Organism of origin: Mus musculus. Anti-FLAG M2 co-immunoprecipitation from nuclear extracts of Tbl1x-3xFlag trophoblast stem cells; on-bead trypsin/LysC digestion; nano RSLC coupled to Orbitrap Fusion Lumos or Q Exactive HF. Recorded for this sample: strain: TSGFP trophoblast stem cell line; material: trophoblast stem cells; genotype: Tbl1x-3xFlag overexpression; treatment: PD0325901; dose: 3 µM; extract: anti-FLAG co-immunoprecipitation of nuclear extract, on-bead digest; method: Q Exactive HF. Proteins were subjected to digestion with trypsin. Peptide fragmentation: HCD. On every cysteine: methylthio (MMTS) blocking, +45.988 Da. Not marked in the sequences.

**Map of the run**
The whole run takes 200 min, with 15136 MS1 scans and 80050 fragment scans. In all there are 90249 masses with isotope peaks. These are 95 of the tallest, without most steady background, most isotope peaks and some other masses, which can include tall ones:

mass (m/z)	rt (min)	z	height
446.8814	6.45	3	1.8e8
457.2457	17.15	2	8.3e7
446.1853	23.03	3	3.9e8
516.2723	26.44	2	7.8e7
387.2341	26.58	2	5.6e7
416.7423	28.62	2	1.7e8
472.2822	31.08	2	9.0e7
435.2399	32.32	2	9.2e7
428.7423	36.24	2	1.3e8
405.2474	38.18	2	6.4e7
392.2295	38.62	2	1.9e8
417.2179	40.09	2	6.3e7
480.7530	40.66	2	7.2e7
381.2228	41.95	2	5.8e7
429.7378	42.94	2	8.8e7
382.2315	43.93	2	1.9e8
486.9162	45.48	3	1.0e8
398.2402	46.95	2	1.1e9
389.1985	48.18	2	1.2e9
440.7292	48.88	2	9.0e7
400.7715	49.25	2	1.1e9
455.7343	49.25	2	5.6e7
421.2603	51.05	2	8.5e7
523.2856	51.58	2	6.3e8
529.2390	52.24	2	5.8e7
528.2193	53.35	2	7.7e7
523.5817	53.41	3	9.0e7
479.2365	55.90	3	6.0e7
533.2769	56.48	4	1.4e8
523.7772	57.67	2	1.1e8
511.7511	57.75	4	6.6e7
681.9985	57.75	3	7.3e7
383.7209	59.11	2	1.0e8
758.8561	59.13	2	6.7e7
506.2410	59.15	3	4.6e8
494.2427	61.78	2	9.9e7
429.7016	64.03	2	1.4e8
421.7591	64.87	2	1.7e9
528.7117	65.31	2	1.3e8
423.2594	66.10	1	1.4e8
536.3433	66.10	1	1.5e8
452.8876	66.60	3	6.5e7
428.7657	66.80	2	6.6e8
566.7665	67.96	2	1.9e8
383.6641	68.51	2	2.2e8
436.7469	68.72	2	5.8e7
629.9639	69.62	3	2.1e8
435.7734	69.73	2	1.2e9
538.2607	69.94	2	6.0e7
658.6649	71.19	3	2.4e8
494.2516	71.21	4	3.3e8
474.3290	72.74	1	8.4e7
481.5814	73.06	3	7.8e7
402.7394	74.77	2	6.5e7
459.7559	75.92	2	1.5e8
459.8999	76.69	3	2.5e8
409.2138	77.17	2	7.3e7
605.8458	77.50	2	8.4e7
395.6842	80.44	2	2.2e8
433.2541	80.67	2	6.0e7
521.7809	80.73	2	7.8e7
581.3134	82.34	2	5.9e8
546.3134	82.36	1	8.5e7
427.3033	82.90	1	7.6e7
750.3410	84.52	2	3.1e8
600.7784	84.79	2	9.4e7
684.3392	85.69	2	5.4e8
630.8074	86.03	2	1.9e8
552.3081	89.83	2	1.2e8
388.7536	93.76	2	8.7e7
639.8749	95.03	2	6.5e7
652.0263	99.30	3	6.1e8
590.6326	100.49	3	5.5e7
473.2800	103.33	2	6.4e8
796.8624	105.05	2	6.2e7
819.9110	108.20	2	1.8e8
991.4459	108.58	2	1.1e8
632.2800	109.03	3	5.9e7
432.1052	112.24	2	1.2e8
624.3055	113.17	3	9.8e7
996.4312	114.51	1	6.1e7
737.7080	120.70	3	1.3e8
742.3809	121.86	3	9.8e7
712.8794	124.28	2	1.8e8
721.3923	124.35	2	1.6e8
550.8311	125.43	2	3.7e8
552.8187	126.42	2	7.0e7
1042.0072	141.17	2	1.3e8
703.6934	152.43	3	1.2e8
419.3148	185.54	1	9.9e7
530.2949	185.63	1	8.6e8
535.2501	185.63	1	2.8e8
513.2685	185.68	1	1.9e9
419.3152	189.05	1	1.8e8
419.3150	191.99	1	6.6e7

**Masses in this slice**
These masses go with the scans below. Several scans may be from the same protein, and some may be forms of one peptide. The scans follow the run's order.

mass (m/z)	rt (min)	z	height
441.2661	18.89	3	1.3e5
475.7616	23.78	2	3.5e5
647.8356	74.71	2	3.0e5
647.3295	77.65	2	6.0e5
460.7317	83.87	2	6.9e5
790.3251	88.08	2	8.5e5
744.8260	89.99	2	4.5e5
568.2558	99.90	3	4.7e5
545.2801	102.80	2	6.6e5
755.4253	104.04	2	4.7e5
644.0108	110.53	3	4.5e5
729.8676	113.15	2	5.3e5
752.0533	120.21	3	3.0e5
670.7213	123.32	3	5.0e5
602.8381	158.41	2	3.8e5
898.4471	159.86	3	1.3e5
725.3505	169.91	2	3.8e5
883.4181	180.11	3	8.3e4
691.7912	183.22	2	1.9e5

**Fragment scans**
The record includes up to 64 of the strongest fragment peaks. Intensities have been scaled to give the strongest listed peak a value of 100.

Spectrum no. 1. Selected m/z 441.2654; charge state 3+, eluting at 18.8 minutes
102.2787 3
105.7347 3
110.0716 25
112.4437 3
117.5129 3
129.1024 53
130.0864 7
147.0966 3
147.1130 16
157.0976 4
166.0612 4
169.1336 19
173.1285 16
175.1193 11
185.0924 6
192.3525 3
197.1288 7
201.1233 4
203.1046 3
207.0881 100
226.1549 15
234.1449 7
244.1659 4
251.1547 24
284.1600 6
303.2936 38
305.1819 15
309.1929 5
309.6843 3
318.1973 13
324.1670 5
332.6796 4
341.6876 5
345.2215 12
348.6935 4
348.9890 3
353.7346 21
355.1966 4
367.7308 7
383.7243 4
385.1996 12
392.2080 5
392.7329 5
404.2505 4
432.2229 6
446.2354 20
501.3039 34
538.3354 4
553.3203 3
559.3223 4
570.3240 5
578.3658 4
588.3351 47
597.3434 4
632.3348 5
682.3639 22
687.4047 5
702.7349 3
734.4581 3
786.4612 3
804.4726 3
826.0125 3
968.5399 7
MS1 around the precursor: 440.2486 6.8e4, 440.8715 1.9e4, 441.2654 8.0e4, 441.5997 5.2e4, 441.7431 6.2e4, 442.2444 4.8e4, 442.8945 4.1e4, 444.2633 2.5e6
Possible peptides: {"KPKPSPVSPVASK": "99%"}
Protein: E3 ubiquitin-protein ligase RNF213 (Rnf213, E9Q555)
Annotated peaks:
102.2787 3 unknown
105.7347 3 unknown
110.0716 25 unknown
112.4437 3 unknown
117.5129 3 unknown
129.1024 53 y1-H2O+
130.0864 7 y1-NH3+
147.0966 3 unknown
147.1130 16 y1+
157.0976 4 unknown
166.0612 4 unknown
169.1336 19 unknown
173.1285 16 unknown
175.1193 11 unknown
185.0924 6 unknown
192.3525 3 unknown
197.1288 7 unknown
201.1233 4 unknown
203.1046 3 unknown
207.0881 100 unknown
226.1549 15 b2+
234.1449 7 y2+
244.1659 4 unknown
251.1547 24 y5++
284.1600 6 internal SPV
303.2936 38 unknown
305.1819 15 y3+
309.1929 5 b6-H2O++
309.6843 3 b6-NH3++
318.1973 13 b6++
324.1670 5 unknown
332.6796 4 unknown
341.6876 5 unknown
345.2215 12 unknown
348.6935 4 unknown
348.9890 3 unknown
353.7346 21 unknown
355.1966 4 internal SPVA
367.7308 7 b7++
383.7243 4 y8-H2O++
385.1996 12 unknown
392.2080 5 unknown
392.7329 5 y8++
404.2505 4 y4+
432.2229 6 unknown
446.2354 20 unknown
501.3039 34 y5+
538.3354 4 b5+
553.3203 3 unknown
559.3223 4 unknown
570.3240 5 y6-H2O+
578.3658 4 unknown
588.3351 47 y6+
597.3434 4 y12++
632.3348 5 unknown
682.3639 22 unknown
687.4047 5 y7+
702.7349 3 unknown
734.4581 3 b7+
786.4612 3 unknown
804.4726 3 unknown
826.0125 3 unknown
968.5399 7 y10+

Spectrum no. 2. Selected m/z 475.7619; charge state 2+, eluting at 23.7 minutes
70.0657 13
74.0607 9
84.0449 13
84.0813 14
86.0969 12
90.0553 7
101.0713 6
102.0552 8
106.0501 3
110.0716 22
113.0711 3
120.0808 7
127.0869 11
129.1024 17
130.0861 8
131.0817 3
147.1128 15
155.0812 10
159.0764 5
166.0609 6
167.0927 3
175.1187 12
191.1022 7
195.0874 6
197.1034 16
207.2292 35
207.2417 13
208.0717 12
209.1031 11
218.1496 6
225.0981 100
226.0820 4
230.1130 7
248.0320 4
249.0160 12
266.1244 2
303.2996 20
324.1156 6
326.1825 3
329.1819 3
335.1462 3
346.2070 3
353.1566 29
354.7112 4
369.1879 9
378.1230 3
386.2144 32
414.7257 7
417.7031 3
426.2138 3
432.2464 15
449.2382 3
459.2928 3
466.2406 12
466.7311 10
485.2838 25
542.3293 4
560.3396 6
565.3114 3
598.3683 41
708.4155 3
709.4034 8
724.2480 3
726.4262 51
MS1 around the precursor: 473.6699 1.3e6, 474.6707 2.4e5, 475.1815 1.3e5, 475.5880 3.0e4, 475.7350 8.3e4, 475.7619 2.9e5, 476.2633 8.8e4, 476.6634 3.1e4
Possible peptides: {"SHQIVPGGR": "99%"}
Protein: Eomesodermin homolog (Eomes, O54839)
Annotated peaks:
70.0657 13 imm P
74.0607 9 unknown
84.0449 13 imm Q-NH3
84.0813 14 unknown
86.0969 12 imm L/I
90.0553 7 unknown
101.0713 6 imm Q
102.0552 8 unknown
106.0501 3 unknown
110.0716 22 imm H
113.0711 3 unknown
120.0808 7 unknown
127.0869 11 internal PG-CO
129.1024 17 unknown
130.0861 8 unknown
131.0817 3 unknown
147.1128 15 unknown
155.0812 10 internal PG
159.0764 5 unknown
166.0609 6 unknown
167.0927 3 unknown
175.1187 12 y1+
191.1022 7 unknown
195.0874 6 unknown
197.1034 16 a2+
207.2292 35 unknown
207.2417 13 unknown
208.0717 12 unknown
209.1031 11 unknown
218.1496 6 unknown
225.0981 100 b2+
226.0820 4 unknown
230.1130 7 unknown
248.0320 4 unknown
249.0160 12 unknown
266.1244 2 internal HQ
303.2996 20 unknown
324.1156 6 unknown
326.1825 3 unknown
329.1819 3 unknown
335.1462 3 b3-H2O+
346.2070 3 unknown
353.1566 29 b3+
354.7112 4 unknown
369.1879 9 y4-NH3+
378.1230 3 unknown
386.2144 32 y4+
414.7257 7 unknown
417.7031 3 unknown
426.2138 3 unknown
432.2464 15 y8++
449.2382 3 unknown
459.2928 3 unknown
466.2406 12 b4+
466.7311 10 unknown
485.2838 25 y5+
542.3293 4 unknown
560.3396 6 unknown
565.3114 3 b5+
598.3683 41 y6+
708.4155 3 unknown
709.4034 8 y7-NH3+
724.2480 3 unknown
726.4262 51 y7+

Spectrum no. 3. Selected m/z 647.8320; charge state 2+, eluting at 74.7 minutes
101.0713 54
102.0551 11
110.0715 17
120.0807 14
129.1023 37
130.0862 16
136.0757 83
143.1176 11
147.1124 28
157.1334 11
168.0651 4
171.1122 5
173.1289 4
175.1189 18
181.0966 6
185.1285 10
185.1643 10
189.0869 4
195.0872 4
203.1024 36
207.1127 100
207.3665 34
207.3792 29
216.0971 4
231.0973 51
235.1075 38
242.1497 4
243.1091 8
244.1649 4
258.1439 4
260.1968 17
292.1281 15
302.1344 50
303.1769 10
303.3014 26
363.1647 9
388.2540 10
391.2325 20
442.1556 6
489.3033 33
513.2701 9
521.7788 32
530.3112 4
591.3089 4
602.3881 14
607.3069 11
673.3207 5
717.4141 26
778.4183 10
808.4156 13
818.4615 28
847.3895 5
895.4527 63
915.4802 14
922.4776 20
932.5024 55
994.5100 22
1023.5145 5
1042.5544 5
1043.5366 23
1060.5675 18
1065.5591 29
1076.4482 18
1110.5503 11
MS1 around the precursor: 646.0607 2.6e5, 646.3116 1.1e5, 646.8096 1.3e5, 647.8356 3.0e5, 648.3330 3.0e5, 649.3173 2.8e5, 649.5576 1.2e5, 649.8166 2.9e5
Possible peptides: {"AYQNTDITQLK": "99%"}
Protein: Eomesodermin homolog (Eomes, O54839) (or a close relative)
Annotated peaks:
101.0713 54 imm Q
102.0551 11 unknown
110.0715 17 unknown
120.0807 14 unknown
129.1023 37 y1-H2O+
130.0862 16 y1-NH3+
136.0757 83 imm Y
143.1176 11 unknown
147.1124 28 y1+
157.1334 11 unknown
168.0651 4 unknown
171.1122 5 unknown
173.1289 4 unknown
175.1189 18 unknown
181.0966 6 unknown
185.1285 10 unknown
185.1643 10 unknown
189.0869 4 unknown
195.0872 4 unknown
203.1024 36 unknown
207.1127 100 a2+
207.3665 34 unknown
207.3792 29 unknown
216.0971 4 internal NT
231.0973 51 unknown
235.1075 38 b2+
242.1497 4 internal QL
243.1091 8 internal QN
244.1649 4 unknown
258.1439 4 unknown
260.1968 17 y2+
292.1281 15 internal YQ
302.1344 50 unknown
303.1769 10 unknown
303.3014 26 unknown
363.1647 9 b3+
388.2540 10 y3+
391.2325 20 unknown
442.1556 6 unknown
489.3033 33 y4+
513.2701 9 unknown
521.7788 32 y9-H2O++
530.3112 4 unknown
591.3089 4 unknown
602.3881 14 y5+
607.3069 11 unknown
673.3207 5 unknown
717.4141 26 y6+
778.4183 10 unknown
808.4156 13 unknown
818.4615 28 y7+
847.3895 5 unknown
895.4527 63 unknown
915.4802 14 y8-NH3+
922.4776 20 unknown
932.5024 55 y8+
994.5100 22 unknown
1023.5145 5 unknown
1042.5544 5 y9-H2O+
1043.5366 23 y9-NH3+
1060.5675 18 y9+
1065.5591 29 unknown
1076.4482 18 unknown
1110.5503 11 unknown

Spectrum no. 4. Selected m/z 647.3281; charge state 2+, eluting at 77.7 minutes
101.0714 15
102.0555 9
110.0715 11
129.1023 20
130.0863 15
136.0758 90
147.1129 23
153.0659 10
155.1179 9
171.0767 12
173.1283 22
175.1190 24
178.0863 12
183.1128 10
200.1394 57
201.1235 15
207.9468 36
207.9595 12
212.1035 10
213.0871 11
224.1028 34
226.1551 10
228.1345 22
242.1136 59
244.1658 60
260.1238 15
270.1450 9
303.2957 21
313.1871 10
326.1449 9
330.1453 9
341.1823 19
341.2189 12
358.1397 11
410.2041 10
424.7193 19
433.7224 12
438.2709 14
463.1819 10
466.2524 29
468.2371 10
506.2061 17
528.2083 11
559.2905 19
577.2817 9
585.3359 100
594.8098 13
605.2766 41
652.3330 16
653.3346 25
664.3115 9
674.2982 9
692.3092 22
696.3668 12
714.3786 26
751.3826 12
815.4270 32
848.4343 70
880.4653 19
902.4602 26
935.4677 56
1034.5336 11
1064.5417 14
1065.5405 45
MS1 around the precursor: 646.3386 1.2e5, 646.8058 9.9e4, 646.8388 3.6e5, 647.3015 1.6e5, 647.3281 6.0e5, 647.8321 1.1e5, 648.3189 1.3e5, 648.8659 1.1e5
Possible peptides: {"ASTVSPGGYMVPK": "99%"}
Protein: Transcription factor Gibbin (Ahdc1, Q6PAL7)
Annotated peaks:
101.0714 15 unknown
102.0555 9 unknown
110.0715 11 unknown
129.1023 20 y1-H2O+
130.0863 15 y1-NH3+
136.0758 90 imm Y
147.1129 23 y1+
153.0659 10 unknown
155.1179 9 unknown
171.0767 12 unknown
173.1283 22 unknown
175.1190 24 unknown
178.0863 12 unknown
183.1128 10 unknown
200.1394 57 unknown
201.1235 15 unknown
207.9468 36 unknown
207.9595 12 unknown
212.1035 10 internal PGG
213.0871 11 unknown
224.1028 34 unknown
226.1551 10 y2-H2O+
228.1345 22 unknown
242.1136 59 b3-H2O+
244.1658 60 y2+
260.1238 15 b3+
270.1450 9 unknown
303.2957 21 unknown
313.1871 10 unknown
326.1449 9 unknown
330.1453 9 unknown
341.1823 19 b4-H2O+
341.2189 12 unknown
358.1397 11 unknown
410.2041 10 unknown
424.7193 19 y8++
433.7224 12 unknown
438.2709 14 unknown
463.1819 10 unknown
466.2524 29 unknown
468.2371 10 y9++
506.2061 17 internal PGGYM
528.2083 11 unknown
559.2905 19 y11-H2O++
577.2817 9 unknown
585.3359 100 unknown
594.8098 13 unknown
605.2766 41 internal PGGYMV
652.3330 16 unknown
653.3346 25 unknown
664.3115 9 unknown
674.2982 9 unknown
692.3092 22 unknown
696.3668 12 unknown
714.3786 26 unknown
751.3826 12 y7+
815.4270 32 unknown
848.4343 70 y8+
880.4653 19 unknown
902.4602 26 unknown
935.4677 56 y9+
1034.5336 11 y10+
1064.5417 14 unknown
1065.5405 45 unknown

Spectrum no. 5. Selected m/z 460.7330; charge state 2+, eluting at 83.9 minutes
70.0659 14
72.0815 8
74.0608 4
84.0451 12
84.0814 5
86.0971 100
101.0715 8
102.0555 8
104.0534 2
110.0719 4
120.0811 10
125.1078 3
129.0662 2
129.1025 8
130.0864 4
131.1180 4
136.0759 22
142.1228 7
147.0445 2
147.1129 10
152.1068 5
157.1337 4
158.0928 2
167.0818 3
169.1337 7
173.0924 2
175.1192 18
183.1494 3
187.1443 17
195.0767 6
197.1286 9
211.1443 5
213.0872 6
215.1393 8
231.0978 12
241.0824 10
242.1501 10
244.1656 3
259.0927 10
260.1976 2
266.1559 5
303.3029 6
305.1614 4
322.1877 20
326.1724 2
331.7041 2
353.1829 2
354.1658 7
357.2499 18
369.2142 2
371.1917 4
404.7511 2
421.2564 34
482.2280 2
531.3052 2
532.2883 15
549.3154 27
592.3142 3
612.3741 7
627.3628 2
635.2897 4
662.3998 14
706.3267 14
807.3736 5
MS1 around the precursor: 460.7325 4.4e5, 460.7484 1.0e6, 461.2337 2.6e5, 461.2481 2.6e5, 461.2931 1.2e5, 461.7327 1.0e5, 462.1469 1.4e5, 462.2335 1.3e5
Possible peptides: {"LTACEPLK": "99%"}
Protein: Transcription factor Gibbin (Ahdc1, Q6PAL7)
Annotated peaks:
70.0659 14 imm P
72.0815 8 unknown
74.0608 4 imm T
84.0451 12 imm E-H2O
84.0814 5 imm K-NH3
86.0971 100 imm L/I
101.0715 8 unknown
102.0555 8 imm E
104.0534 2 unknown
110.0719 4 unknown
120.0811 10 unknown
125.1078 3 unknown
129.0662 2 unknown
129.1025 8 y1-H2O+
130.0864 4 y1-NH3+
131.1180 4 unknown
136.0759 22 unknown
142.1228 7 unknown
147.0445 2 unknown
147.1129 10 y1+
152.1068 5 unknown
157.1337 4 unknown
158.0928 2 unknown
167.0818 3 unknown
169.1337 7 unknown
173.0924 2 unknown
175.1192 18 unknown
183.1494 3 unknown
187.1443 17 a2+
195.0767 6 unknown
197.1286 9 b2-H2O+
211.1443 5 unknown
213.0872 6 unknown
215.1393 8 b2+
231.0978 12 unknown
241.0824 10 unknown
242.1501 10 unknown
244.1656 3 unknown
259.0927 10 unknown
260.1976 2 y2+
266.1559 5 unknown
303.3029 6 unknown
305.1614 4 unknown
322.1877 20 unknown
326.1724 2 unknown
331.7041 2 unknown
353.1829 2 unknown
354.1658 7 unknown
357.2499 18 y3+
369.2142 2 unknown
371.1917 4 unknown
404.7511 2 unknown
421.2564 34 unknown
482.2280 2 unknown
531.3052 2 unknown
532.2883 15 unknown
549.3154 27 unknown
592.3142 3 unknown
612.3741 7 unknown
627.3628 2 unknown
635.2897 4 y5+
662.3998 14 unknown
706.3267 14 y6+
807.3736 5 y7+

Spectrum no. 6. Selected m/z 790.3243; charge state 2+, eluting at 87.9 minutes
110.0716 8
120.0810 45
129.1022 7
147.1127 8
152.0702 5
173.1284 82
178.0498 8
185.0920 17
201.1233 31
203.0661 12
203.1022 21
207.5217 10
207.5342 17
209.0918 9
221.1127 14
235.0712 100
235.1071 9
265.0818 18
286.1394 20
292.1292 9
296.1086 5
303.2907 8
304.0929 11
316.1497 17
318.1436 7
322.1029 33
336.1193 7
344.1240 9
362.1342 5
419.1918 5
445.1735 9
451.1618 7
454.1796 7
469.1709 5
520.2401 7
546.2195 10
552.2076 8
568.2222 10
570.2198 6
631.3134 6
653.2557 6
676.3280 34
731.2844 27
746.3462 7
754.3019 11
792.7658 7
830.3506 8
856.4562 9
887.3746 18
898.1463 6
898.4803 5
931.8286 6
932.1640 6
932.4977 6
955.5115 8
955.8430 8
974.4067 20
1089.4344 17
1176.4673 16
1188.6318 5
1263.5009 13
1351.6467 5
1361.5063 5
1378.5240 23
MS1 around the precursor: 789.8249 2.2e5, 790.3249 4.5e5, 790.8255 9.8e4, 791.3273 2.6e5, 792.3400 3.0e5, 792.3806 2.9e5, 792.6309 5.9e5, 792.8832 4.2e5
Possible peptides: {"SLDSSDSGVYNSACK picked at isotope +1": "99%"}
Protein: Eomesodermin homolog (Eomes, O54839)
Annotated peaks:
110.0716 8 unknown
120.0810 45 unknown
129.1022 7 y1-H2O+
147.1127 8 y1+
152.0702 5 unknown
173.1284 82 a2+
178.0498 8 unknown
185.0920 17 unknown
201.1233 31 b2+
203.0661 12 unknown
203.1022 21 unknown
207.5217 10 unknown
207.5342 17 unknown
209.0918 9 unknown
221.1127 14 unknown
235.0712 100 unknown
235.1071 9 unknown
265.0818 18 unknown
286.1394 20 unknown
292.1292 9 unknown
296.1086 5 y2+
303.2907 8 unknown
304.0929 11 unknown
316.1497 17 b3+
318.1436 7 unknown
322.1029 33 unknown
336.1193 7 unknown
344.1240 9 unknown
362.1342 5 unknown
419.1918 5 unknown
445.1735 9 unknown
451.1618 7 unknown
454.1796 7 y4+
469.1709 5 unknown
520.2401 7 unknown
546.2195 10 unknown
552.2076 8 unknown
568.2222 10 y5+
570.2198 6 unknown
631.3134 6 unknown
653.2557 6 unknown
676.3280 34 unknown
731.2844 27 y6+
746.3462 7 unknown
754.3019 11 unknown
792.7658 7 unknown
830.3506 8 y7+
856.4562 9 unknown
887.3746 18 y8+
898.1463 6 unknown
898.4803 5 unknown
931.8286 6 unknown
932.1640 6 unknown
932.4977 6 unknown
955.5115 8 unknown
955.8430 8 unknown
974.4067 20 y9+
1089.4344 17 y10+
1176.4673 16 y11+
1188.6318 5 unknown
1263.5009 13 y12+
1351.6467 5 unknown
1361.5063 5 y13-NH3+
1378.5240 23 y13+

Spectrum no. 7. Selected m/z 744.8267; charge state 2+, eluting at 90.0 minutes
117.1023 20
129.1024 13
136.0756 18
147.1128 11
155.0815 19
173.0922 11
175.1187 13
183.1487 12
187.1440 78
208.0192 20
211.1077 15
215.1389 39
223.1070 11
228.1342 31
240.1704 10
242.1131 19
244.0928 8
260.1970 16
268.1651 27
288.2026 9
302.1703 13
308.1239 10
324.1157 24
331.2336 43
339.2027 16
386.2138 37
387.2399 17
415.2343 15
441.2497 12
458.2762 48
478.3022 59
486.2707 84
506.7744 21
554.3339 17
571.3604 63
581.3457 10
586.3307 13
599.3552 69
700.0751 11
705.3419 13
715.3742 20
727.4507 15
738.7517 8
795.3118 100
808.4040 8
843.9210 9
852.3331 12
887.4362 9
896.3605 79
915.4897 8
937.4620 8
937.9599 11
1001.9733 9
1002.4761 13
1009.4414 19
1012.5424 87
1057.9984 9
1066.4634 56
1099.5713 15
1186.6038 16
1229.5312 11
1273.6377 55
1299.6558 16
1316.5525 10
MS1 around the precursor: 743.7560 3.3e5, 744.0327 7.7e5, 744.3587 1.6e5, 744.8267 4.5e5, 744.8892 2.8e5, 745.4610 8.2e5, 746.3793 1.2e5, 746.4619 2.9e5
Possible peptides: {"ATSYGITPATSDCR": "99%"}
Protein: Transcription factor Gibbin (Ahdc1, Q6PAL7)
Annotated peaks:
117.1023 20 unknown
129.1024 13 unknown
136.0756 18 imm Y
147.1128 11 unknown
155.0815 19 b2-H2O+
173.0922 11 b2+
175.1187 13 y1+
183.1487 12 unknown
187.1440 78 unknown
208.0192 20 unknown
211.1077 15 unknown
215.1389 39 unknown
223.1070 11 unknown
228.1342 31 unknown
240.1704 10 unknown
242.1131 19 b3-H2O+
244.0928 8 unknown
260.1970 16 unknown
268.1651 27 unknown
288.2026 9 unknown
302.1703 13 unknown
308.1239 10 internal SYG
324.1157 24 y2+
331.2336 43 unknown
339.2027 16 unknown
386.2138 37 unknown
387.2399 17 unknown
415.2343 15 unknown
441.2497 12 unknown
458.2762 48 unknown
478.3022 59 unknown
486.2707 84 unknown
506.7744 21 unknown
554.3339 17 unknown
571.3604 63 unknown
581.3457 10 unknown
586.3307 13 unknown
599.3552 69 unknown
700.0751 11 unknown
705.3419 13 unknown
715.3742 20 unknown
727.4507 15 unknown
738.7517 8 unknown
795.3118 100 y7+
808.4040 8 unknown
843.9210 9 unknown
852.3331 12 unknown
887.4362 9 unknown
896.3605 79 y8+
915.4897 8 unknown
937.4620 8 unknown
937.9599 11 unknown
1001.9733 9 unknown
1002.4761 13 unknown
1009.4414 19 y9+
1012.5424 87 unknown
1057.9984 9 unknown
1066.4634 56 y10+
1099.5713 15 unknown
1186.6038 16 unknown
1229.5312 11 y11+
1273.6377 55 unknown
1299.6558 16 unknown
1316.5525 10 y12+

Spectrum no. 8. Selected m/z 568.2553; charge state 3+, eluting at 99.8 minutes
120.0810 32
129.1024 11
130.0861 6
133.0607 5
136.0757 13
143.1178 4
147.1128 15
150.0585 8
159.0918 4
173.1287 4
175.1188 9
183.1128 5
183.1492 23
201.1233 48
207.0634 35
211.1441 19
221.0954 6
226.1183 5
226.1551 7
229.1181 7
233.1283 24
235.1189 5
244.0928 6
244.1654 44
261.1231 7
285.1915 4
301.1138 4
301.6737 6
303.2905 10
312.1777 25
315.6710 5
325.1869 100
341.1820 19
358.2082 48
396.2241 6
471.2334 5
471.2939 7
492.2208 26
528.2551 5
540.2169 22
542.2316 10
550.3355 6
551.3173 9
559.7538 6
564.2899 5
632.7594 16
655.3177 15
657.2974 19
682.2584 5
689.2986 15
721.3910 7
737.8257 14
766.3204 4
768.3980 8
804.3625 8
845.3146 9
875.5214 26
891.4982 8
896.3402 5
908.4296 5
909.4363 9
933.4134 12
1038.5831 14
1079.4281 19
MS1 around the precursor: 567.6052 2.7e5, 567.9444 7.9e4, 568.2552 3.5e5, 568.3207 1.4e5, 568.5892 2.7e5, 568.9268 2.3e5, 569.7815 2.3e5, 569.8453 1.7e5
Possible peptides: {"DLPLGQPHYDSPSCK": "99%"}
Protein: Transcription factor Gibbin (Ahdc1, Q6PAL7)
Annotated peaks:
120.0810 32 unknown
129.1024 11 y1-H2O+
130.0861 6 y1-NH3+
133.0607 5 unknown
136.0757 13 imm Y
143.1178 4 unknown
147.1128 15 y1+
150.0585 8 unknown
159.0918 4 unknown
173.1287 4 unknown
175.1188 9 unknown
183.1128 5 unknown
183.1492 23 unknown
201.1233 48 a2+
207.0634 35 unknown
211.1441 19 unknown
221.0954 6 unknown
226.1183 5 unknown
226.1551 7 unknown
229.1181 7 b2+
233.1283 24 unknown
235.1189 5 unknown
244.0928 6 unknown
244.1654 44 unknown
261.1231 7 unknown
285.1915 4 unknown
301.1138 4 unknown
301.6737 6 unknown
303.2905 10 unknown
312.1777 25 unknown
315.6710 5 unknown
325.1869 100 unknown
341.1820 19 unknown
358.2082 48 unknown
396.2241 6 internal PLGQ
471.2334 5 unknown
471.2939 7 unknown
492.2208 26 y13+++
528.2551 5 unknown
540.2169 22 y9++
542.2316 10 unknown
550.3355 6 unknown
551.3173 9 unknown
559.7538 6 unknown
564.2899 5 unknown
632.7594 16 y11++
655.3177 15 unknown
657.2974 19 unknown
682.2584 5 y6+
689.2986 15 y12++
721.3910 7 b7+
737.8257 14 y13++
766.3204 4 unknown
768.3980 8 unknown
804.3625 8 unknown
845.3146 9 y7+
875.5214 26 unknown
891.4982 8 unknown
896.3402 5 unknown
908.4296 5 unknown
909.4363 9 unknown
933.4134 12 unknown
1038.5831 14 unknown
1079.4281 19 y9+

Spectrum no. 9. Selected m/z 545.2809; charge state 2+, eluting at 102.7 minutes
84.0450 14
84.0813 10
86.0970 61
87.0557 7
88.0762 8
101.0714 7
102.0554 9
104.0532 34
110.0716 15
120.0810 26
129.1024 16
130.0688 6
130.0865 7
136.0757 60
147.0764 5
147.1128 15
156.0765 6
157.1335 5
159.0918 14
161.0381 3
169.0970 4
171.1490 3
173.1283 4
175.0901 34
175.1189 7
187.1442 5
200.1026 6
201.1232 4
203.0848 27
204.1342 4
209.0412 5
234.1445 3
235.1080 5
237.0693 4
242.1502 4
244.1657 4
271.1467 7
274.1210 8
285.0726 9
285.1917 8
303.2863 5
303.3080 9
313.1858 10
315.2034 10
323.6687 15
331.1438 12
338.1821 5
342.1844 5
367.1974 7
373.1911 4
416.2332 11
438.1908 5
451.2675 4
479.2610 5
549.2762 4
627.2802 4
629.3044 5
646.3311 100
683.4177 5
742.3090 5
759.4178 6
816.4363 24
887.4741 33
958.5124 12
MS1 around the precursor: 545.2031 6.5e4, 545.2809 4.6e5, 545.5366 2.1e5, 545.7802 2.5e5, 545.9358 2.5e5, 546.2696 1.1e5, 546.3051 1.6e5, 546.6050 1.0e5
Possible peptides: {"MAAGLPWTSR": "99%"}
Protein: Eomesodermin homolog (Eomes, O54839)
Annotated peaks:
84.0450 14 unknown
84.0813 10 unknown
86.0970 61 imm L/I
87.0557 7 unknown
88.0762 8 unknown
101.0714 7 unknown
102.0554 9 unknown
104.0532 34 imm M
110.0716 15 unknown
120.0810 26 unknown
129.1024 16 unknown
130.0688 6 unknown
130.0865 7 unknown
136.0757 60 unknown
147.0764 5 unknown
147.1128 15 unknown
156.0765 6 unknown
157.1335 5 unknown
159.0918 14 imm W
161.0381 3 unknown
169.0970 4 unknown
171.1490 3 unknown
173.1283 4 unknown
175.0901 34 a2+
175.1189 7 y1+
187.1442 5 unknown
200.1026 6 internal AAG
201.1232 4 unknown
203.0848 27 b2+
204.1342 4 unknown
209.0412 5 unknown
234.1445 3 unknown
235.1080 5 unknown
237.0693 4 unknown
242.1502 4 internal AGL
244.1657 4 unknown
271.1467 7 unknown
274.1210 8 b3+
285.0726 9 unknown
285.1917 8 unknown
303.2863 5 unknown
303.3080 9 unknown
313.1858 10 internal AAGL
315.2034 10 unknown
323.6687 15 y5++
331.1438 12 b4+
338.1821 5 unknown
342.1844 5 unknown
367.1974 7 unknown
373.1911 4 unknown
416.2332 11 unknown
438.1908 5 unknown
451.2675 4 unknown
479.2610 5 unknown
549.2762 4 y4+
627.2802 4 unknown
629.3044 5 y5-NH3+
646.3311 100 y5+
683.4177 5 unknown
742.3090 5 unknown
759.4178 6 y6+
816.4363 24 y7+
887.4741 33 y8+
958.5124 12 y9+

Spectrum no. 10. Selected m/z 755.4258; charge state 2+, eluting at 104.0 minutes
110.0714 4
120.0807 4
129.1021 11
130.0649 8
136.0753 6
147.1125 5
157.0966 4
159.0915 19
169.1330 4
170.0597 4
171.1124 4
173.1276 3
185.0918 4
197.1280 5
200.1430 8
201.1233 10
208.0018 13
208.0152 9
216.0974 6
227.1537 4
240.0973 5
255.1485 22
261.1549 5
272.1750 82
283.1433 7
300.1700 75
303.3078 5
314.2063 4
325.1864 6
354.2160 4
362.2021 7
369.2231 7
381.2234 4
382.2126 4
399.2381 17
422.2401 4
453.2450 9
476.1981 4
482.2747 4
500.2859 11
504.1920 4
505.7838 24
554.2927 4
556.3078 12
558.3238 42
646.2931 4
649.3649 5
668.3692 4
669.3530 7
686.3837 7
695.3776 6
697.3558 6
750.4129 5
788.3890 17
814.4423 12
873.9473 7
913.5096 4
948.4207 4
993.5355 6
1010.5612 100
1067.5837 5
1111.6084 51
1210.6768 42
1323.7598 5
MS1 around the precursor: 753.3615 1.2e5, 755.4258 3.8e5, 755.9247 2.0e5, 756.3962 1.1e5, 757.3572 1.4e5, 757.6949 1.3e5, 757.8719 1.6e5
Possible peptides: {"WLVTPVQQPVTNK": "99%"}
Protein: Eomesodermin homolog (Eomes, O54839)
Annotated peaks:
110.0714 4 unknown
120.0807 4 unknown
129.1021 11 y1-H2O+
130.0649 8 unknown
136.0753 6 unknown
147.1125 5 y1+
157.0966 4 unknown
159.0915 19 imm W
169.1330 4 internal PV-CO
170.0597 4 unknown
171.1124 4 unknown
173.1276 3 internal VT-CO
185.0918 4 unknown
197.1280 5 internal PV
200.1430 8 unknown
201.1233 10 internal VT
208.0018 13 unknown
208.0152 9 unknown
216.0974 6 internal TN
227.1537 4 unknown
240.0973 5 unknown
255.1485 22 unknown
261.1549 5 y2+
272.1750 82 a2+
283.1433 7 unknown
300.1700 75 b2+
303.3078 5 unknown
314.2063 4 internal LVT
325.1864 6 internal PVQ
354.2160 4 unknown
362.2021 7 y3+
369.2231 7 unknown
381.2234 4 b3-H2O+
382.2126 4 unknown
399.2381 17 b3+
422.2401 4 unknown
453.2450 9 internal PVQQ
476.1981 4 unknown
482.2747 4 b4-H2O+
500.2859 11 b4+
504.1920 4 unknown
505.7838 24 y9++
554.2927 4 unknown
556.3078 12 y10++
558.3238 42 y5+
646.2931 4 unknown
649.3649 5 internal PVQQPV
668.3692 4 y6-H2O+
669.3530 7 y6-NH3+
686.3837 7 y6+
695.3776 6 unknown
697.3558 6 unknown
750.4129 5 unknown
788.3890 17 unknown
814.4423 12 y7+
873.9473 7 unknown
913.5096 4 y8+
948.4207 4 unknown
993.5355 6 y9-NH3+
1010.5612 100 y9+
1067.5837 5 unknown
1111.6084 51 y10+
1210.6768 42 y11+
1323.7598 5 y12+

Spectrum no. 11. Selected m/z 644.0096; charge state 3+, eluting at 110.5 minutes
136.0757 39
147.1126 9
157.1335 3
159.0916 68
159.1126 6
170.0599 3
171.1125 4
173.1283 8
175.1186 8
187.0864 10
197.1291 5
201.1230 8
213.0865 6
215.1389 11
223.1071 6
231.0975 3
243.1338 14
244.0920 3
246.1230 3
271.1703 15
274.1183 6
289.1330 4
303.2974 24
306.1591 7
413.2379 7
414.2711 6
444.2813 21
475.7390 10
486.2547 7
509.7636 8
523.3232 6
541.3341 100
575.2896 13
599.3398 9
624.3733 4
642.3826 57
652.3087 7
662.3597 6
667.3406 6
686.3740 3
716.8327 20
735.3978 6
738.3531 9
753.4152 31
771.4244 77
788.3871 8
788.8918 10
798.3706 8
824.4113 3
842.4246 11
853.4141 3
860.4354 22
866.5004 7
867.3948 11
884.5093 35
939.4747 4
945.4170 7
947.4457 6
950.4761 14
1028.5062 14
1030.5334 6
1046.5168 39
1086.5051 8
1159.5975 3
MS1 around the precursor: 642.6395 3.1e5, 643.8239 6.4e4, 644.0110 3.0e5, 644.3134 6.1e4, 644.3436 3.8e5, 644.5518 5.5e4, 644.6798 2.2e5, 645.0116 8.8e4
Possible peptides: {"VKEEISSSWIETPPSIK": "99%"}
Protein: Eomesodermin homolog (Eomes, O54839)
Annotated peaks:
136.0757 39 unknown
147.1126 9 y1+
157.1335 3 unknown
159.0916 68 imm W
159.1126 6 unknown
170.0599 3 unknown
171.1125 4 unknown
173.1283 8 internal IS-CO
175.1186 8 unknown
187.0864 10 unknown
197.1291 5 unknown
201.1230 8 internal IS
213.0865 6 internal ET-H2O
215.1389 11 internal EI-CO
223.1071 6 unknown
231.0975 3 internal ET
243.1338 14 internal EI
244.0920 3 unknown
246.1230 3 internal SW-CO
271.1703 15 y5++
274.1183 6 internal SW
289.1330 4 unknown
303.2974 24 unknown
306.1591 7 unknown
413.2379 7 unknown
414.2711 6 unknown
444.2813 21 y4+
475.7390 10 unknown
486.2547 7 b4+
509.7636 8 unknown
523.3232 6 y5-H2O+
541.3341 100 y5+
575.2896 13 unknown
599.3398 9 b5+
624.3733 4 y6-H2O+
642.3826 57 y6+
652.3087 7 unknown
662.3597 6 unknown
667.3406 6 unknown
686.3740 3 b6+
716.8327 20 unknown
735.3978 6 unknown
738.3531 9 unknown
753.4152 31 y7-H2O+
771.4244 77 y7+
788.3871 8 unknown
788.8918 10 unknown
798.3706 8 unknown
824.4113 3 unknown
842.4246 11 b8-H2O+
853.4141 3 unknown
860.4354 22 b8+
866.5004 7 y8-H2O+
867.3948 11 unknown
884.5093 35 y8+
939.4747 4 unknown
945.4170 7 unknown
947.4457 6 unknown
950.4761 14 unknown
1028.5062 14 b9-H2O+
1030.5334 6 unknown
1046.5168 39 b9+
1086.5051 8 unknown
1159.5975 3 b10+

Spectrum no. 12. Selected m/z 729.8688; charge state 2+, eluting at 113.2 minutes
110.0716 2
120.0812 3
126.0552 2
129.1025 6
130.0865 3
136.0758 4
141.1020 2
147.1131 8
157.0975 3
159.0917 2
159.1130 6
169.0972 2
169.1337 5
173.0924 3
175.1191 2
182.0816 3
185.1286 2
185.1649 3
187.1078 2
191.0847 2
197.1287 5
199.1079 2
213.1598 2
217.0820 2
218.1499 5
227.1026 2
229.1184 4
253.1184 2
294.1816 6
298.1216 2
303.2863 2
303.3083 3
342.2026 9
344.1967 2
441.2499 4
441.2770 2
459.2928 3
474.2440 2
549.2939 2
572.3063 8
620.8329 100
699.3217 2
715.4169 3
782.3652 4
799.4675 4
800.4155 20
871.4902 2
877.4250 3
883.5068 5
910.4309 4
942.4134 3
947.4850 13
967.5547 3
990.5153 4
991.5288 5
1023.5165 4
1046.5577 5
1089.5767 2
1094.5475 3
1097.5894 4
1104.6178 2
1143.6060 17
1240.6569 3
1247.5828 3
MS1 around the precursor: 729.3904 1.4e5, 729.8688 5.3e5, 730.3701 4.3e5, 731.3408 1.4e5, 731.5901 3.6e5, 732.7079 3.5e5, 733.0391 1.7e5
Possible peptides: {"MSPPVFPEDQLAK": "99%"}
Protein: Eomesodermin homolog (Eomes, O54839)
Annotated peaks:
110.0716 2 unknown
120.0812 3 imm F
126.0552 2 unknown
129.1025 6 y1-H2O+
130.0865 3 y1-NH3+
136.0758 4 unknown
141.1020 2 unknown
147.1131 8 y1+
157.0975 3 unknown
159.0917 2 unknown
159.1130 6 unknown
169.0972 2 unknown
169.1337 5 internal PV-CO
173.0924 3 unknown
175.1191 2 unknown
182.0816 3 unknown
185.1286 2 internal LA
185.1649 3 unknown
187.1078 2 unknown
191.0847 2 a2+
197.1287 5 internal PV
199.1079 2 internal PE-CO
213.1598 2 unknown
217.0820 2 unknown
218.1499 5 y2+
227.1026 2 internal PE
229.1184 4 unknown
253.1184 2 unknown
294.1816 6 internal PPV
298.1216 2 b3-H2O+
303.2863 2 unknown
303.3083 3 unknown
342.2026 9 unknown
344.1967 2 internal PVF
441.2499 4 internal PPVF
441.2770 2 unknown
459.2928 3 y4+
474.2440 2 y8++
549.2939 2 unknown
572.3063 8 y10++
620.8329 100 y11++
699.3217 2 unknown
715.4169 3 unknown
782.3652 4 unknown
799.4675 4 unknown
800.4155 20 y7+
871.4902 2 unknown
877.4250 3 unknown
883.5068 5 unknown
910.4309 4 unknown
942.4134 3 unknown
947.4850 13 y8+
967.5547 3 unknown
990.5153 4 unknown
991.5288 5 unknown
1023.5165 4 unknown
1046.5577 5 y9+
1089.5767 2 unknown
1094.5475 3 unknown
1097.5894 4 unknown
1104.6178 2 unknown
1143.6060 17 y10+
1240.6569 3 y11+
1247.5828 3 unknown

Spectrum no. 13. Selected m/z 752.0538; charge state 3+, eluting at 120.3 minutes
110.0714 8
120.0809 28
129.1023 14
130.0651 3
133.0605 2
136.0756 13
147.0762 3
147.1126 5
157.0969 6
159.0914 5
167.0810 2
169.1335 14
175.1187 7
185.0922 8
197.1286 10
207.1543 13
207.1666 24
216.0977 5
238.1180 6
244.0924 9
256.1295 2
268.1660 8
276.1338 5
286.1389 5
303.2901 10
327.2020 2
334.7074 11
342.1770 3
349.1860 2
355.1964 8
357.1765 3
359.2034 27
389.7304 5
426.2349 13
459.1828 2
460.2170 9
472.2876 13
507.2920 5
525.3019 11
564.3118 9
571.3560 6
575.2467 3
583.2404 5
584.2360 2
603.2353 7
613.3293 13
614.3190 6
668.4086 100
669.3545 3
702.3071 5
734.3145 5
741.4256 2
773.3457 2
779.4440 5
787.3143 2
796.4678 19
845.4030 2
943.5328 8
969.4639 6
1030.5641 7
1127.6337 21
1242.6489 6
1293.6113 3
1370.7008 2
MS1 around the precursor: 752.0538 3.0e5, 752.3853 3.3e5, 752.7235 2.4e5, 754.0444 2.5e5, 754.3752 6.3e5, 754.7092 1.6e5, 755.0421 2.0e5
Possible peptides: {"ASPVAVGSSGAGADPSFQPVLPSR": "99%"}
Protein: Transcription factor Gibbin (Ahdc1, Q6PAL7)
Annotated peaks:
110.0714 8 unknown
120.0809 28 imm F
129.1023 14 internal VG-CO
130.0651 3 unknown
133.0605 2 unknown
136.0756 13 unknown
147.0762 3 unknown
147.1126 5 unknown
157.0969 6 internal VG
159.0914 5 unknown
167.0810 2 internal SP-H2O
169.1335 14 internal PV-CO
175.1187 7 y1+
185.0922 8 internal SP
197.1286 10 internal PV
207.1543 13 unknown
207.1666 24 unknown
216.0977 5 internal SGA
238.1180 6 b3-H2O+
244.0924 9 internal GAD
256.1295 2 b3+
268.1660 8 internal PVA
276.1338 5 internal FQ
286.1389 5 unknown
303.2901 10 unknown
327.2020 2 a4+
334.7074 11 y6++
342.1770 3 y3-NH3+
349.1860 2 unknown
355.1964 8 b4+
357.1765 3 unknown
359.2034 27 y3+
389.7304 5 y7-H2O++
426.2349 13 b5+
459.1828 2 unknown
460.2170 9 internal PSFQ
472.2876 13 y4+
507.2920 5 b6-H2O+
525.3019 11 b6+
564.3118 9 y10++
571.3560 6 y5+
575.2467 3 unknown
583.2404 5 unknown
584.2360 2 unknown
603.2353 7 unknown
613.3293 13 unknown
614.3190 6 unknown
668.4086 100 y6+
669.3545 3 b8+
702.3071 5 unknown
734.3145 5 unknown
741.4256 2 unknown
773.3457 2 unknown
779.4440 5 y7-NH3+
787.3143 2 unknown
796.4678 19 y7+
845.4030 2 unknown
943.5328 8 y8+
969.4639 6 unknown
1030.5641 7 y9+
1127.6337 21 unknown
1242.6489 6 y11+
1293.6113 3 b16-H2O+
1370.7008 2 y13+

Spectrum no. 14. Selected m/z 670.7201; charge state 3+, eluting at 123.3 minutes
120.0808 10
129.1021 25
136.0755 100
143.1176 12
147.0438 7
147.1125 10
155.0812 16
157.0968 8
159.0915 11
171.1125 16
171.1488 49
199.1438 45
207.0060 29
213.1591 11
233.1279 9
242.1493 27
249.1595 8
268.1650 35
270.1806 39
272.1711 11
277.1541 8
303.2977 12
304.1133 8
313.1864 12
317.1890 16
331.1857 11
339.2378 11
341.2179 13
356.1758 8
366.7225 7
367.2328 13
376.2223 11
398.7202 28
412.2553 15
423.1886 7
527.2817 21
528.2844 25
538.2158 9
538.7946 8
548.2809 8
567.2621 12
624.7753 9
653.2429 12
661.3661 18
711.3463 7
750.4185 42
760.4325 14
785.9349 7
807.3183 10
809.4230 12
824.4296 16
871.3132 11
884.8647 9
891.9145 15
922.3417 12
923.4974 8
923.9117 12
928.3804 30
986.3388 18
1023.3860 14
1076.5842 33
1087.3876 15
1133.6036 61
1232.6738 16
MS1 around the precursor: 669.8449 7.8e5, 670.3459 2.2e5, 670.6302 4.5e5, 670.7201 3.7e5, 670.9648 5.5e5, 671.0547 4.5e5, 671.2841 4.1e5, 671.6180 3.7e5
Possible peptides: {"VVAVAAPGLVGPGLTELGHPR": "90%"}
Protein: Transcription factor Gibbin (Ahdc1, Q6PAL7)
Annotated peaks:
120.0808 10 unknown
129.1021 25 unknown
136.0755 100 unknown
143.1176 12 unknown
147.0438 7 unknown
147.1125 10 unknown
155.0812 16 unknown
157.0968 8 unknown
159.0915 11 unknown
171.1125 16 unknown
171.1488 49 a2+
199.1438 45 b2+
207.0060 29 unknown
213.1591 11 unknown
233.1279 9 unknown
242.1493 27 internal AVA
249.1595 8 unknown
268.1650 35 internal PGL
270.1806 39 b3+
272.1711 11 y2+
277.1541 8 unknown
303.2977 12 unknown
304.1133 8 unknown
313.1864 12 internal AVAA
317.1890 16 unknown
331.1857 11 unknown
339.2378 11 unknown
341.2179 13 internal VAVA
356.1758 8 unknown
366.7225 7 unknown
367.2328 13 internal PGLV
376.2223 11 unknown
398.7202 28 unknown
412.2553 15 unknown
423.1886 7 unknown
527.2817 21 unknown
528.2844 25 unknown
538.2158 9 unknown
538.7946 8 y10++
548.2809 8 unknown
567.2621 12 unknown
624.7753 9 unknown
653.2429 12 unknown
661.3661 18 unknown
711.3463 7 unknown
750.4185 42 y15++
760.4325 14 unknown
785.9349 7 y16++
807.3183 10 unknown
809.4230 12 y7+
824.4296 16 unknown
871.3132 11 unknown
884.8647 9 unknown
891.9145 15 unknown
922.3417 12 unknown
923.4974 8 unknown
923.9117 12 unknown
928.3804 30 unknown
986.3388 18 unknown
1023.3860 14 unknown
1076.5842 33 y10+
1087.3876 15 unknown
1133.6036 61 y11+
1232.6738 16 y12+

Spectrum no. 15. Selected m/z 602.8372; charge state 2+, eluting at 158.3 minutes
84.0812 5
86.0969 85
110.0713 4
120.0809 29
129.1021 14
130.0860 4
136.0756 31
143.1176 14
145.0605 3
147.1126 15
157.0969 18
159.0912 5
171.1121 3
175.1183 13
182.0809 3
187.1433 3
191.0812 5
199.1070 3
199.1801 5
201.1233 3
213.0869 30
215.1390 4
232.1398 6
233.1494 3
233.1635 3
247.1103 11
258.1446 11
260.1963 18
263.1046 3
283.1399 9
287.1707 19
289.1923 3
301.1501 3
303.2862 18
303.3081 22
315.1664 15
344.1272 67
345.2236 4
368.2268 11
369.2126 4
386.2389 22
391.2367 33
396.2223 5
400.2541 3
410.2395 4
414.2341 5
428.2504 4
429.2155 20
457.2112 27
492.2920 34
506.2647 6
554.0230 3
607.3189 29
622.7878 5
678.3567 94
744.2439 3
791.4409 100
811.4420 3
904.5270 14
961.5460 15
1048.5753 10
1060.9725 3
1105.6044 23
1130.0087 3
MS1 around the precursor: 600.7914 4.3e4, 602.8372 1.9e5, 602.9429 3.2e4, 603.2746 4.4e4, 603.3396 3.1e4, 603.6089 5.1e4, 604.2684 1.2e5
Possible peptides: {"VGSGLLADFLGR": "99%"}
Protein: Transcription factor Gibbin (Ahdc1, Q6PAL7)
Annotated peaks:
84.0812 5 unknown
86.0969 85 imm L/I
110.0713 4 unknown
120.0809 29 imm F
129.1021 14 a2+
130.0860 4 unknown
136.0756 31 unknown
143.1176 14 internal GL-CO
145.0605 3 internal GS
147.1126 15 unknown
157.0969 18 b2+
159.0912 5 unknown
171.1121 3 internal GL
175.1183 13 y1+
182.0809 3 unknown
187.1433 3 unknown
191.0812 5 unknown
199.1070 3 unknown
199.1801 5 unknown
201.1233 3 unknown
213.0869 30 unknown
215.1390 4 unknown
232.1398 6 y2+
233.1494 3 unknown
233.1635 3 unknown
247.1103 11 unknown
258.1446 11 internal SGL
260.1963 18 unknown
263.1046 3 internal DF
283.1399 9 b4-H2O+
287.1707 19 unknown
289.1923 3 unknown
301.1501 3 b4+
303.2862 18 unknown
303.3081 22 unknown
315.1664 15 internal GSGL
344.1272 67 unknown
345.2236 4 y3+
368.2268 11 unknown
369.2126 4 unknown
386.2389 22 a5+
391.2367 33 unknown
396.2223 5 y7++
400.2541 3 unknown
410.2395 4 unknown
414.2341 5 b5+
428.2504 4 unknown
429.2155 20 unknown
457.2112 27 unknown
492.2920 34 y4+
506.2647 6 unknown
554.0230 3 unknown
607.3189 29 y5+
622.7878 5 unknown
678.3567 94 y6+
744.2439 3 unknown
791.4409 100 y7+
811.4420 3 unknown
904.5270 14 y8+
961.5460 15 y9+
1048.5753 10 y10+
1060.9725 3 unknown
1105.6044 23 y11+
1130.0087 3 unknown

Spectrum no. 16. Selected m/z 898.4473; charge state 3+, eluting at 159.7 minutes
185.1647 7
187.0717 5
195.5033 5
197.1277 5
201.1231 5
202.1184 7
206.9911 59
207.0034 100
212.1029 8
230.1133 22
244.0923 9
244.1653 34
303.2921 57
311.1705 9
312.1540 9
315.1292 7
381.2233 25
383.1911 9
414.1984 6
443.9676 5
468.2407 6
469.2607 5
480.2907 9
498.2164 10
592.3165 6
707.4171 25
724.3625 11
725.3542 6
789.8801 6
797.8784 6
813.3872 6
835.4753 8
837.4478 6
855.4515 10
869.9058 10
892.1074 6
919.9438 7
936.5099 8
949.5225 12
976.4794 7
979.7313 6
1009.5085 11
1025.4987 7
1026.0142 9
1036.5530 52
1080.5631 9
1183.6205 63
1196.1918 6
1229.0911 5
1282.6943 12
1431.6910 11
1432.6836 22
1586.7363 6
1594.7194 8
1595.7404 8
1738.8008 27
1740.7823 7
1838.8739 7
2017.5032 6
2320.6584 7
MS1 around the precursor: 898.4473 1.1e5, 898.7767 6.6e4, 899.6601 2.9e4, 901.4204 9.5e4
Possible peptides: {"QTVADQVLVGSYCVFSNQGGLVHPK picked at isotope +1": "99%"}
Protein: Eukaryotic translation initiation factor 6 (Eif6, O55135)
Annotated peaks:
185.1647 7 unknown
187.0717 5 internal AD
195.5033 5 unknown
197.1277 5 unknown
201.1231 5 internal TV
202.1184 7 a2+
206.9911 59 unknown
207.0034 100 unknown
212.1029 8 b2-H2O+
230.1133 22 b2+
244.0923 9 internal DQ
244.1653 34 y2+
303.2921 57 unknown
311.1705 9 b3-H2O+
312.1540 9 b3-NH3+
315.1292 7 internal ADQ
381.2233 25 y3+
383.1911 9 b4-NH3+
414.1984 6 internal VADQ
443.9676 5 unknown
468.2407 6 unknown
469.2607 5 unknown
480.2907 9 y4+
498.2164 10 b5-NH3+
592.3165 6 y11++
707.4171 25 y7+
724.3625 11 b7-H2O+
725.3542 6 b7-NH3+
789.8801 6 unknown
797.8784 6 y14++
813.3872 6 unknown
835.4753 8 y8+
837.4478 6 b8-H2O+
855.4515 10 b8+
869.9058 10 y16++
892.1074 6 precursor-H2O+++
919.9438 7 unknown
936.5099 8 b9-H2O+
949.5225 12 y9+
976.4794 7 unknown
979.7313 6 unknown
1009.5085 11 unknown
1025.4987 7 y19++
1026.0142 9 unknown
1036.5530 52 y10+
1080.5631 9 b11-H2O+
1183.6205 63 y11+
1196.1918 6 unknown
1229.0911 5 unknown
1282.6943 12 y12+
1431.6910 11 y13+
1432.6836 22 y13+ M+1
1586.7363 6 unknown
1594.7194 8 unknown
1595.7404 8 unknown
1738.8008 27 y16+
1740.7823 7 unknown
1838.8739 7 unknown
2017.5032 6 unknown
2320.6584 7 unknown

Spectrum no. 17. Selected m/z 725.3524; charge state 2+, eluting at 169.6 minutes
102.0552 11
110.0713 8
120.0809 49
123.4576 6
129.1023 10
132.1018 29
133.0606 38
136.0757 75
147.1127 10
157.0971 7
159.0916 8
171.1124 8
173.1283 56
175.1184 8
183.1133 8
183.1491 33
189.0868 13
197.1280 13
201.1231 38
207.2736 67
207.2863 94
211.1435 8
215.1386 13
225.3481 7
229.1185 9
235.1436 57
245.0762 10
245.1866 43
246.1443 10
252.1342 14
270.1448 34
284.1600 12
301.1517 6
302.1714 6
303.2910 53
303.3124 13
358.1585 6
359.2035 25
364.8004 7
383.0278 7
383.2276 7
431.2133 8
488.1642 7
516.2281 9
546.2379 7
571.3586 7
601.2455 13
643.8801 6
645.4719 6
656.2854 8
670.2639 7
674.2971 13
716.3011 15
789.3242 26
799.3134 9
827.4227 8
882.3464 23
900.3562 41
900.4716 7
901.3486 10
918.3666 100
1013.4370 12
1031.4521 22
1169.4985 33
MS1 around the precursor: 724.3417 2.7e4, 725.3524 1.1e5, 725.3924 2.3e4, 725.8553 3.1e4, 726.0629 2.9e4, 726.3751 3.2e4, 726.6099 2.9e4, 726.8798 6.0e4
Possible peptides: {"TSIEDQDELSSLL": "99%"}
Protein: Eukaryotic translation initiation factor 6 (Eif6, O55135)
Annotated peaks:
102.0552 11 imm E
110.0713 8 unknown
120.0809 49 unknown
123.4576 6 unknown
129.1023 10 unknown
132.1018 29 y1+
133.0606 38 unknown
136.0757 75 unknown
147.1127 10 unknown
157.0971 7 unknown
159.0916 8 unknown
171.1124 8 unknown
173.1283 56 unknown
175.1184 8 unknown
183.1133 8 unknown
183.1491 33 unknown
189.0868 13 b2+
197.1280 13 unknown
201.1231 38 unknown
207.2736 67 unknown
207.2863 94 unknown
211.1435 8 unknown
215.1386 13 unknown
225.3481 7 unknown
229.1185 9 unknown
235.1436 57 unknown
245.0762 10 unknown
245.1866 43 y2+
246.1443 10 unknown
252.1342 14 unknown
270.1448 34 unknown
284.1600 12 b3-H2O+
301.1517 6 unknown
302.1714 6 b3+
303.2910 53 unknown
303.3124 13 unknown
358.1585 6 internal IED
359.2035 25 unknown
364.8004 7 unknown
383.0278 7 unknown
383.2276 7 unknown
431.2133 8 b4+
488.1642 7 internal EDQD
516.2281 9 unknown
546.2379 7 b5+
571.3586 7 unknown
601.2455 13 unknown
643.8801 6 unknown
645.4719 6 unknown
656.2854 8 b6-H2O+
670.2639 7 unknown
674.2971 13 b6+
716.3011 15 unknown
789.3242 26 b7+
799.3134 9 unknown
827.4227 8 unknown
882.3464 23 unknown
900.3562 41 b8-H2O+
900.4716 7 unknown
901.3486 10 b8-NH3+
918.3666 100 b8+
1013.4370 12 b9-H2O+
1031.4521 22 b9+
1169.4985 33 unknown

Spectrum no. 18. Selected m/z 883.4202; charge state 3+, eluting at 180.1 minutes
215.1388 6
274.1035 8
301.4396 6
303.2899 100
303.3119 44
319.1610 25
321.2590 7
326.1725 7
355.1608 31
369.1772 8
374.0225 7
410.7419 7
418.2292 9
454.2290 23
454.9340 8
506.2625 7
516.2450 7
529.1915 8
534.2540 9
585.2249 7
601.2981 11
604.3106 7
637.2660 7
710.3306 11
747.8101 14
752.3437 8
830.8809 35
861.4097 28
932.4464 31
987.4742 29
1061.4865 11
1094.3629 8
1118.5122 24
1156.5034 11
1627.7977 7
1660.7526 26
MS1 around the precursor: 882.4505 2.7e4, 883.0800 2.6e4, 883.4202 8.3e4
Possible peptides: {"N[+0.9840]GTLFPEQVPSGPGFGEAGAEWVGDK picked at isotope +1": "90%"}
Protein: Transcription factor Gibbin (Ahdc1, Q6PAL7)
Annotated peaks:
215.1388 6 internal TL
274.1035 8 b3+
301.4396 6 unknown
303.2899 100 unknown
303.3119 44 unknown
319.1610 25 y3+
321.2590 7 unknown
326.1725 7 unknown
355.1608 31 internal PEQ
369.1772 8 b4-H2O+
374.0225 7 unknown
410.7419 7 unknown
418.2292 9 y4+
454.2290 23 internal PEQV
454.9340 8 unknown
506.2625 7 a5+
516.2450 7 b5-H2O+
529.1915 8 unknown
534.2540 9 b5+
585.2249 7 unknown
601.2981 11 unknown
604.3106 7 y5+
637.2660 7 unknown
710.3306 11 y14++
747.8101 14 unknown
752.3437 8 unknown
830.8809 35 y17++
861.4097 28 y8+
932.4464 31 y9+
987.4742 29 b9+
1061.4865 11 y10+
1094.3629 8 unknown
1118.5122 24 y11+
1156.5034 11 unknown
1627.7977 7 unknown
1660.7526 26 y17+

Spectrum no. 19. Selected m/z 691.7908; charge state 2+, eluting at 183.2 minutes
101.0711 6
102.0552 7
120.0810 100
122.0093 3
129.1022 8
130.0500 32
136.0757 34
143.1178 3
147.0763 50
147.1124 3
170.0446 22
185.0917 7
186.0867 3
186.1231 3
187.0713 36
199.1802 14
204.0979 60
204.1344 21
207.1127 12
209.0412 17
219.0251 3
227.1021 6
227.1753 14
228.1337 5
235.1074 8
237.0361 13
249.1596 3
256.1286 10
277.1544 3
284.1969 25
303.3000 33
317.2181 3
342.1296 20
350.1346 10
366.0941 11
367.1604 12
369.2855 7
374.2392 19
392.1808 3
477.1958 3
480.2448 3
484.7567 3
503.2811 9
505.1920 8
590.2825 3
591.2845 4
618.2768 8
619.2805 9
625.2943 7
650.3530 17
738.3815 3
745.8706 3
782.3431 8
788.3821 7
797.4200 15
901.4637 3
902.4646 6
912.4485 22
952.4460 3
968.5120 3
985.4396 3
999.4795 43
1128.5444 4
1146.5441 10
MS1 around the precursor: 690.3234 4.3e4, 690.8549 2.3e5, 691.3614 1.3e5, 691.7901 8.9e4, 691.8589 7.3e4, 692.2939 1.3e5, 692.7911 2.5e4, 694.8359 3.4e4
Possible peptides: {"CSFSDFFEGIGK": "99%"}
Protein: Transcription factor Gibbin (Ahdc1, Q6PAL7)
Annotated peaks:
101.0711 6 unknown
102.0552 7 imm E
120.0810 100 imm F
122.0093 3 a1+
129.1022 8 y1-H2O+
130.0500 32 unknown
136.0757 34 unknown
143.1178 3 unknown
147.0763 50 unknown
147.1124 3 y1+
170.0446 22 unknown
185.0917 7 unknown
186.0867 3 unknown
186.1231 3 y2-H2O+
187.0713 36 unknown
199.1802 14 unknown
204.0979 60 unknown
204.1344 21 y2+
207.1127 12 unknown
209.0412 17 a2+
219.0251 3 b2-H2O+
227.1021 6 unknown
227.1753 14 unknown
228.1337 5 internal GIG
235.1074 8 unknown
237.0361 13 b2+
249.1596 3 unknown
256.1286 10 unknown
277.1544 3 unknown
284.1969 25 unknown
303.3000 33 unknown
317.2181 3 y3+
342.1296 20 unknown
350.1346 10 internal FSD
366.0941 11 b3-H2O+
367.1604 12 unknown
369.2855 7 unknown
374.2392 19 y4+
392.1808 3 unknown
477.1958 3 unknown
480.2448 3 unknown
484.7567 3 unknown
503.2811 9 y5+
505.1920 8 unknown
590.2825 3 unknown
591.2845 4 unknown
618.2768 8 unknown
619.2805 9 unknown
625.2943 7 unknown
650.3530 17 y6+
738.3815 3 unknown
745.8706 3 unknown
782.3431 8 unknown
788.3821 7 unknown
797.4200 15 y7+
901.4637 3 unknown
902.4646 6 unknown
912.4485 22 y8+
952.4460 3 unknown
968.5120 3 unknown
985.4396 3 unknown
999.4795 43 y9+
1128.5444 4 y10-H2O+
1146.5441 10 y10+

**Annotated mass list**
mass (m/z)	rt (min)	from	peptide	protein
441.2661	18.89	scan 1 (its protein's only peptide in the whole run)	KPKPSPVSPVASK	Rnf213 (rests on one peptide)
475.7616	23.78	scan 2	SHQIVPGGR	Eomes
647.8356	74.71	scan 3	AYQNTDITQLK	Eomes (or a close relative)
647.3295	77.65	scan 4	ASTVSPGGYMVPK	Ahdc1
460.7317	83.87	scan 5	LTACEPLK	Ahdc1
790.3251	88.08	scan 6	SLDSSDSGVYNSACK picked at isotope +1	Eomes
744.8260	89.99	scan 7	ATSYGITPATSDCR	Ahdc1
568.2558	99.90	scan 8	DLPLGQPHYDSPSCK	Ahdc1
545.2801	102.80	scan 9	MAAGLPWTSR	Eomes
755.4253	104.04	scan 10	WLVTPVQQPVTNK	Eomes
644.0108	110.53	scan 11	VKEEISSSWIETPPSIK	Eomes
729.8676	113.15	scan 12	MSPPVFPEDQLAK	Eomes
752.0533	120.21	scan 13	ASPVAVGSSGAGADPSFQPVLPSR	Ahdc1
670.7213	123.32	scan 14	VVAVAAPGLVGPGLTELGHPR	Ahdc1
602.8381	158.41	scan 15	VGSGLLADFLGR	Ahdc1
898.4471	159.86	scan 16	QTVADQVLVGSYCVFSNQGGLVHPK picked at isotope +1	Eif6
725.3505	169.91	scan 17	TSIEDQDELSSLL	Eif6
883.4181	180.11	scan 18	N[+0.9840]GTLFPEQVPSGPGFGEAGAEWVGDK picked at isotope +1	Ahdc1
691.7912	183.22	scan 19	CSFSDFFEGIGK	Ahdc1

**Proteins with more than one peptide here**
- Scans 2, 3, 6, 9, 10, 11 and 12: 7 peptides of Eomesodermin homolog (Eomes, O54839). These scans cover residues 436-446, 482-490, 539-551, 606-628 and 631-662 of its 707 residues. 1 of the peptides could also come from a close relative.
- Scans 4, 5, 7, 8, 13, 14, 15, 18 and 19: 9 peptides of Transcription factor Gibbin (Ahdc1, Q6PAL7). These scans cover residues 686-697, 701-721, 744-769, 891-914, 922-935, 1056-1068, 1412-1419, 1439-1453 and 1474-1485 of its 1594 residues.
- Scans 16 and 17: 2 peptides of Eukaryotic translation initiation factor 6 (Eif6, O55135). These scans cover residues 140-177 of its 245 residues.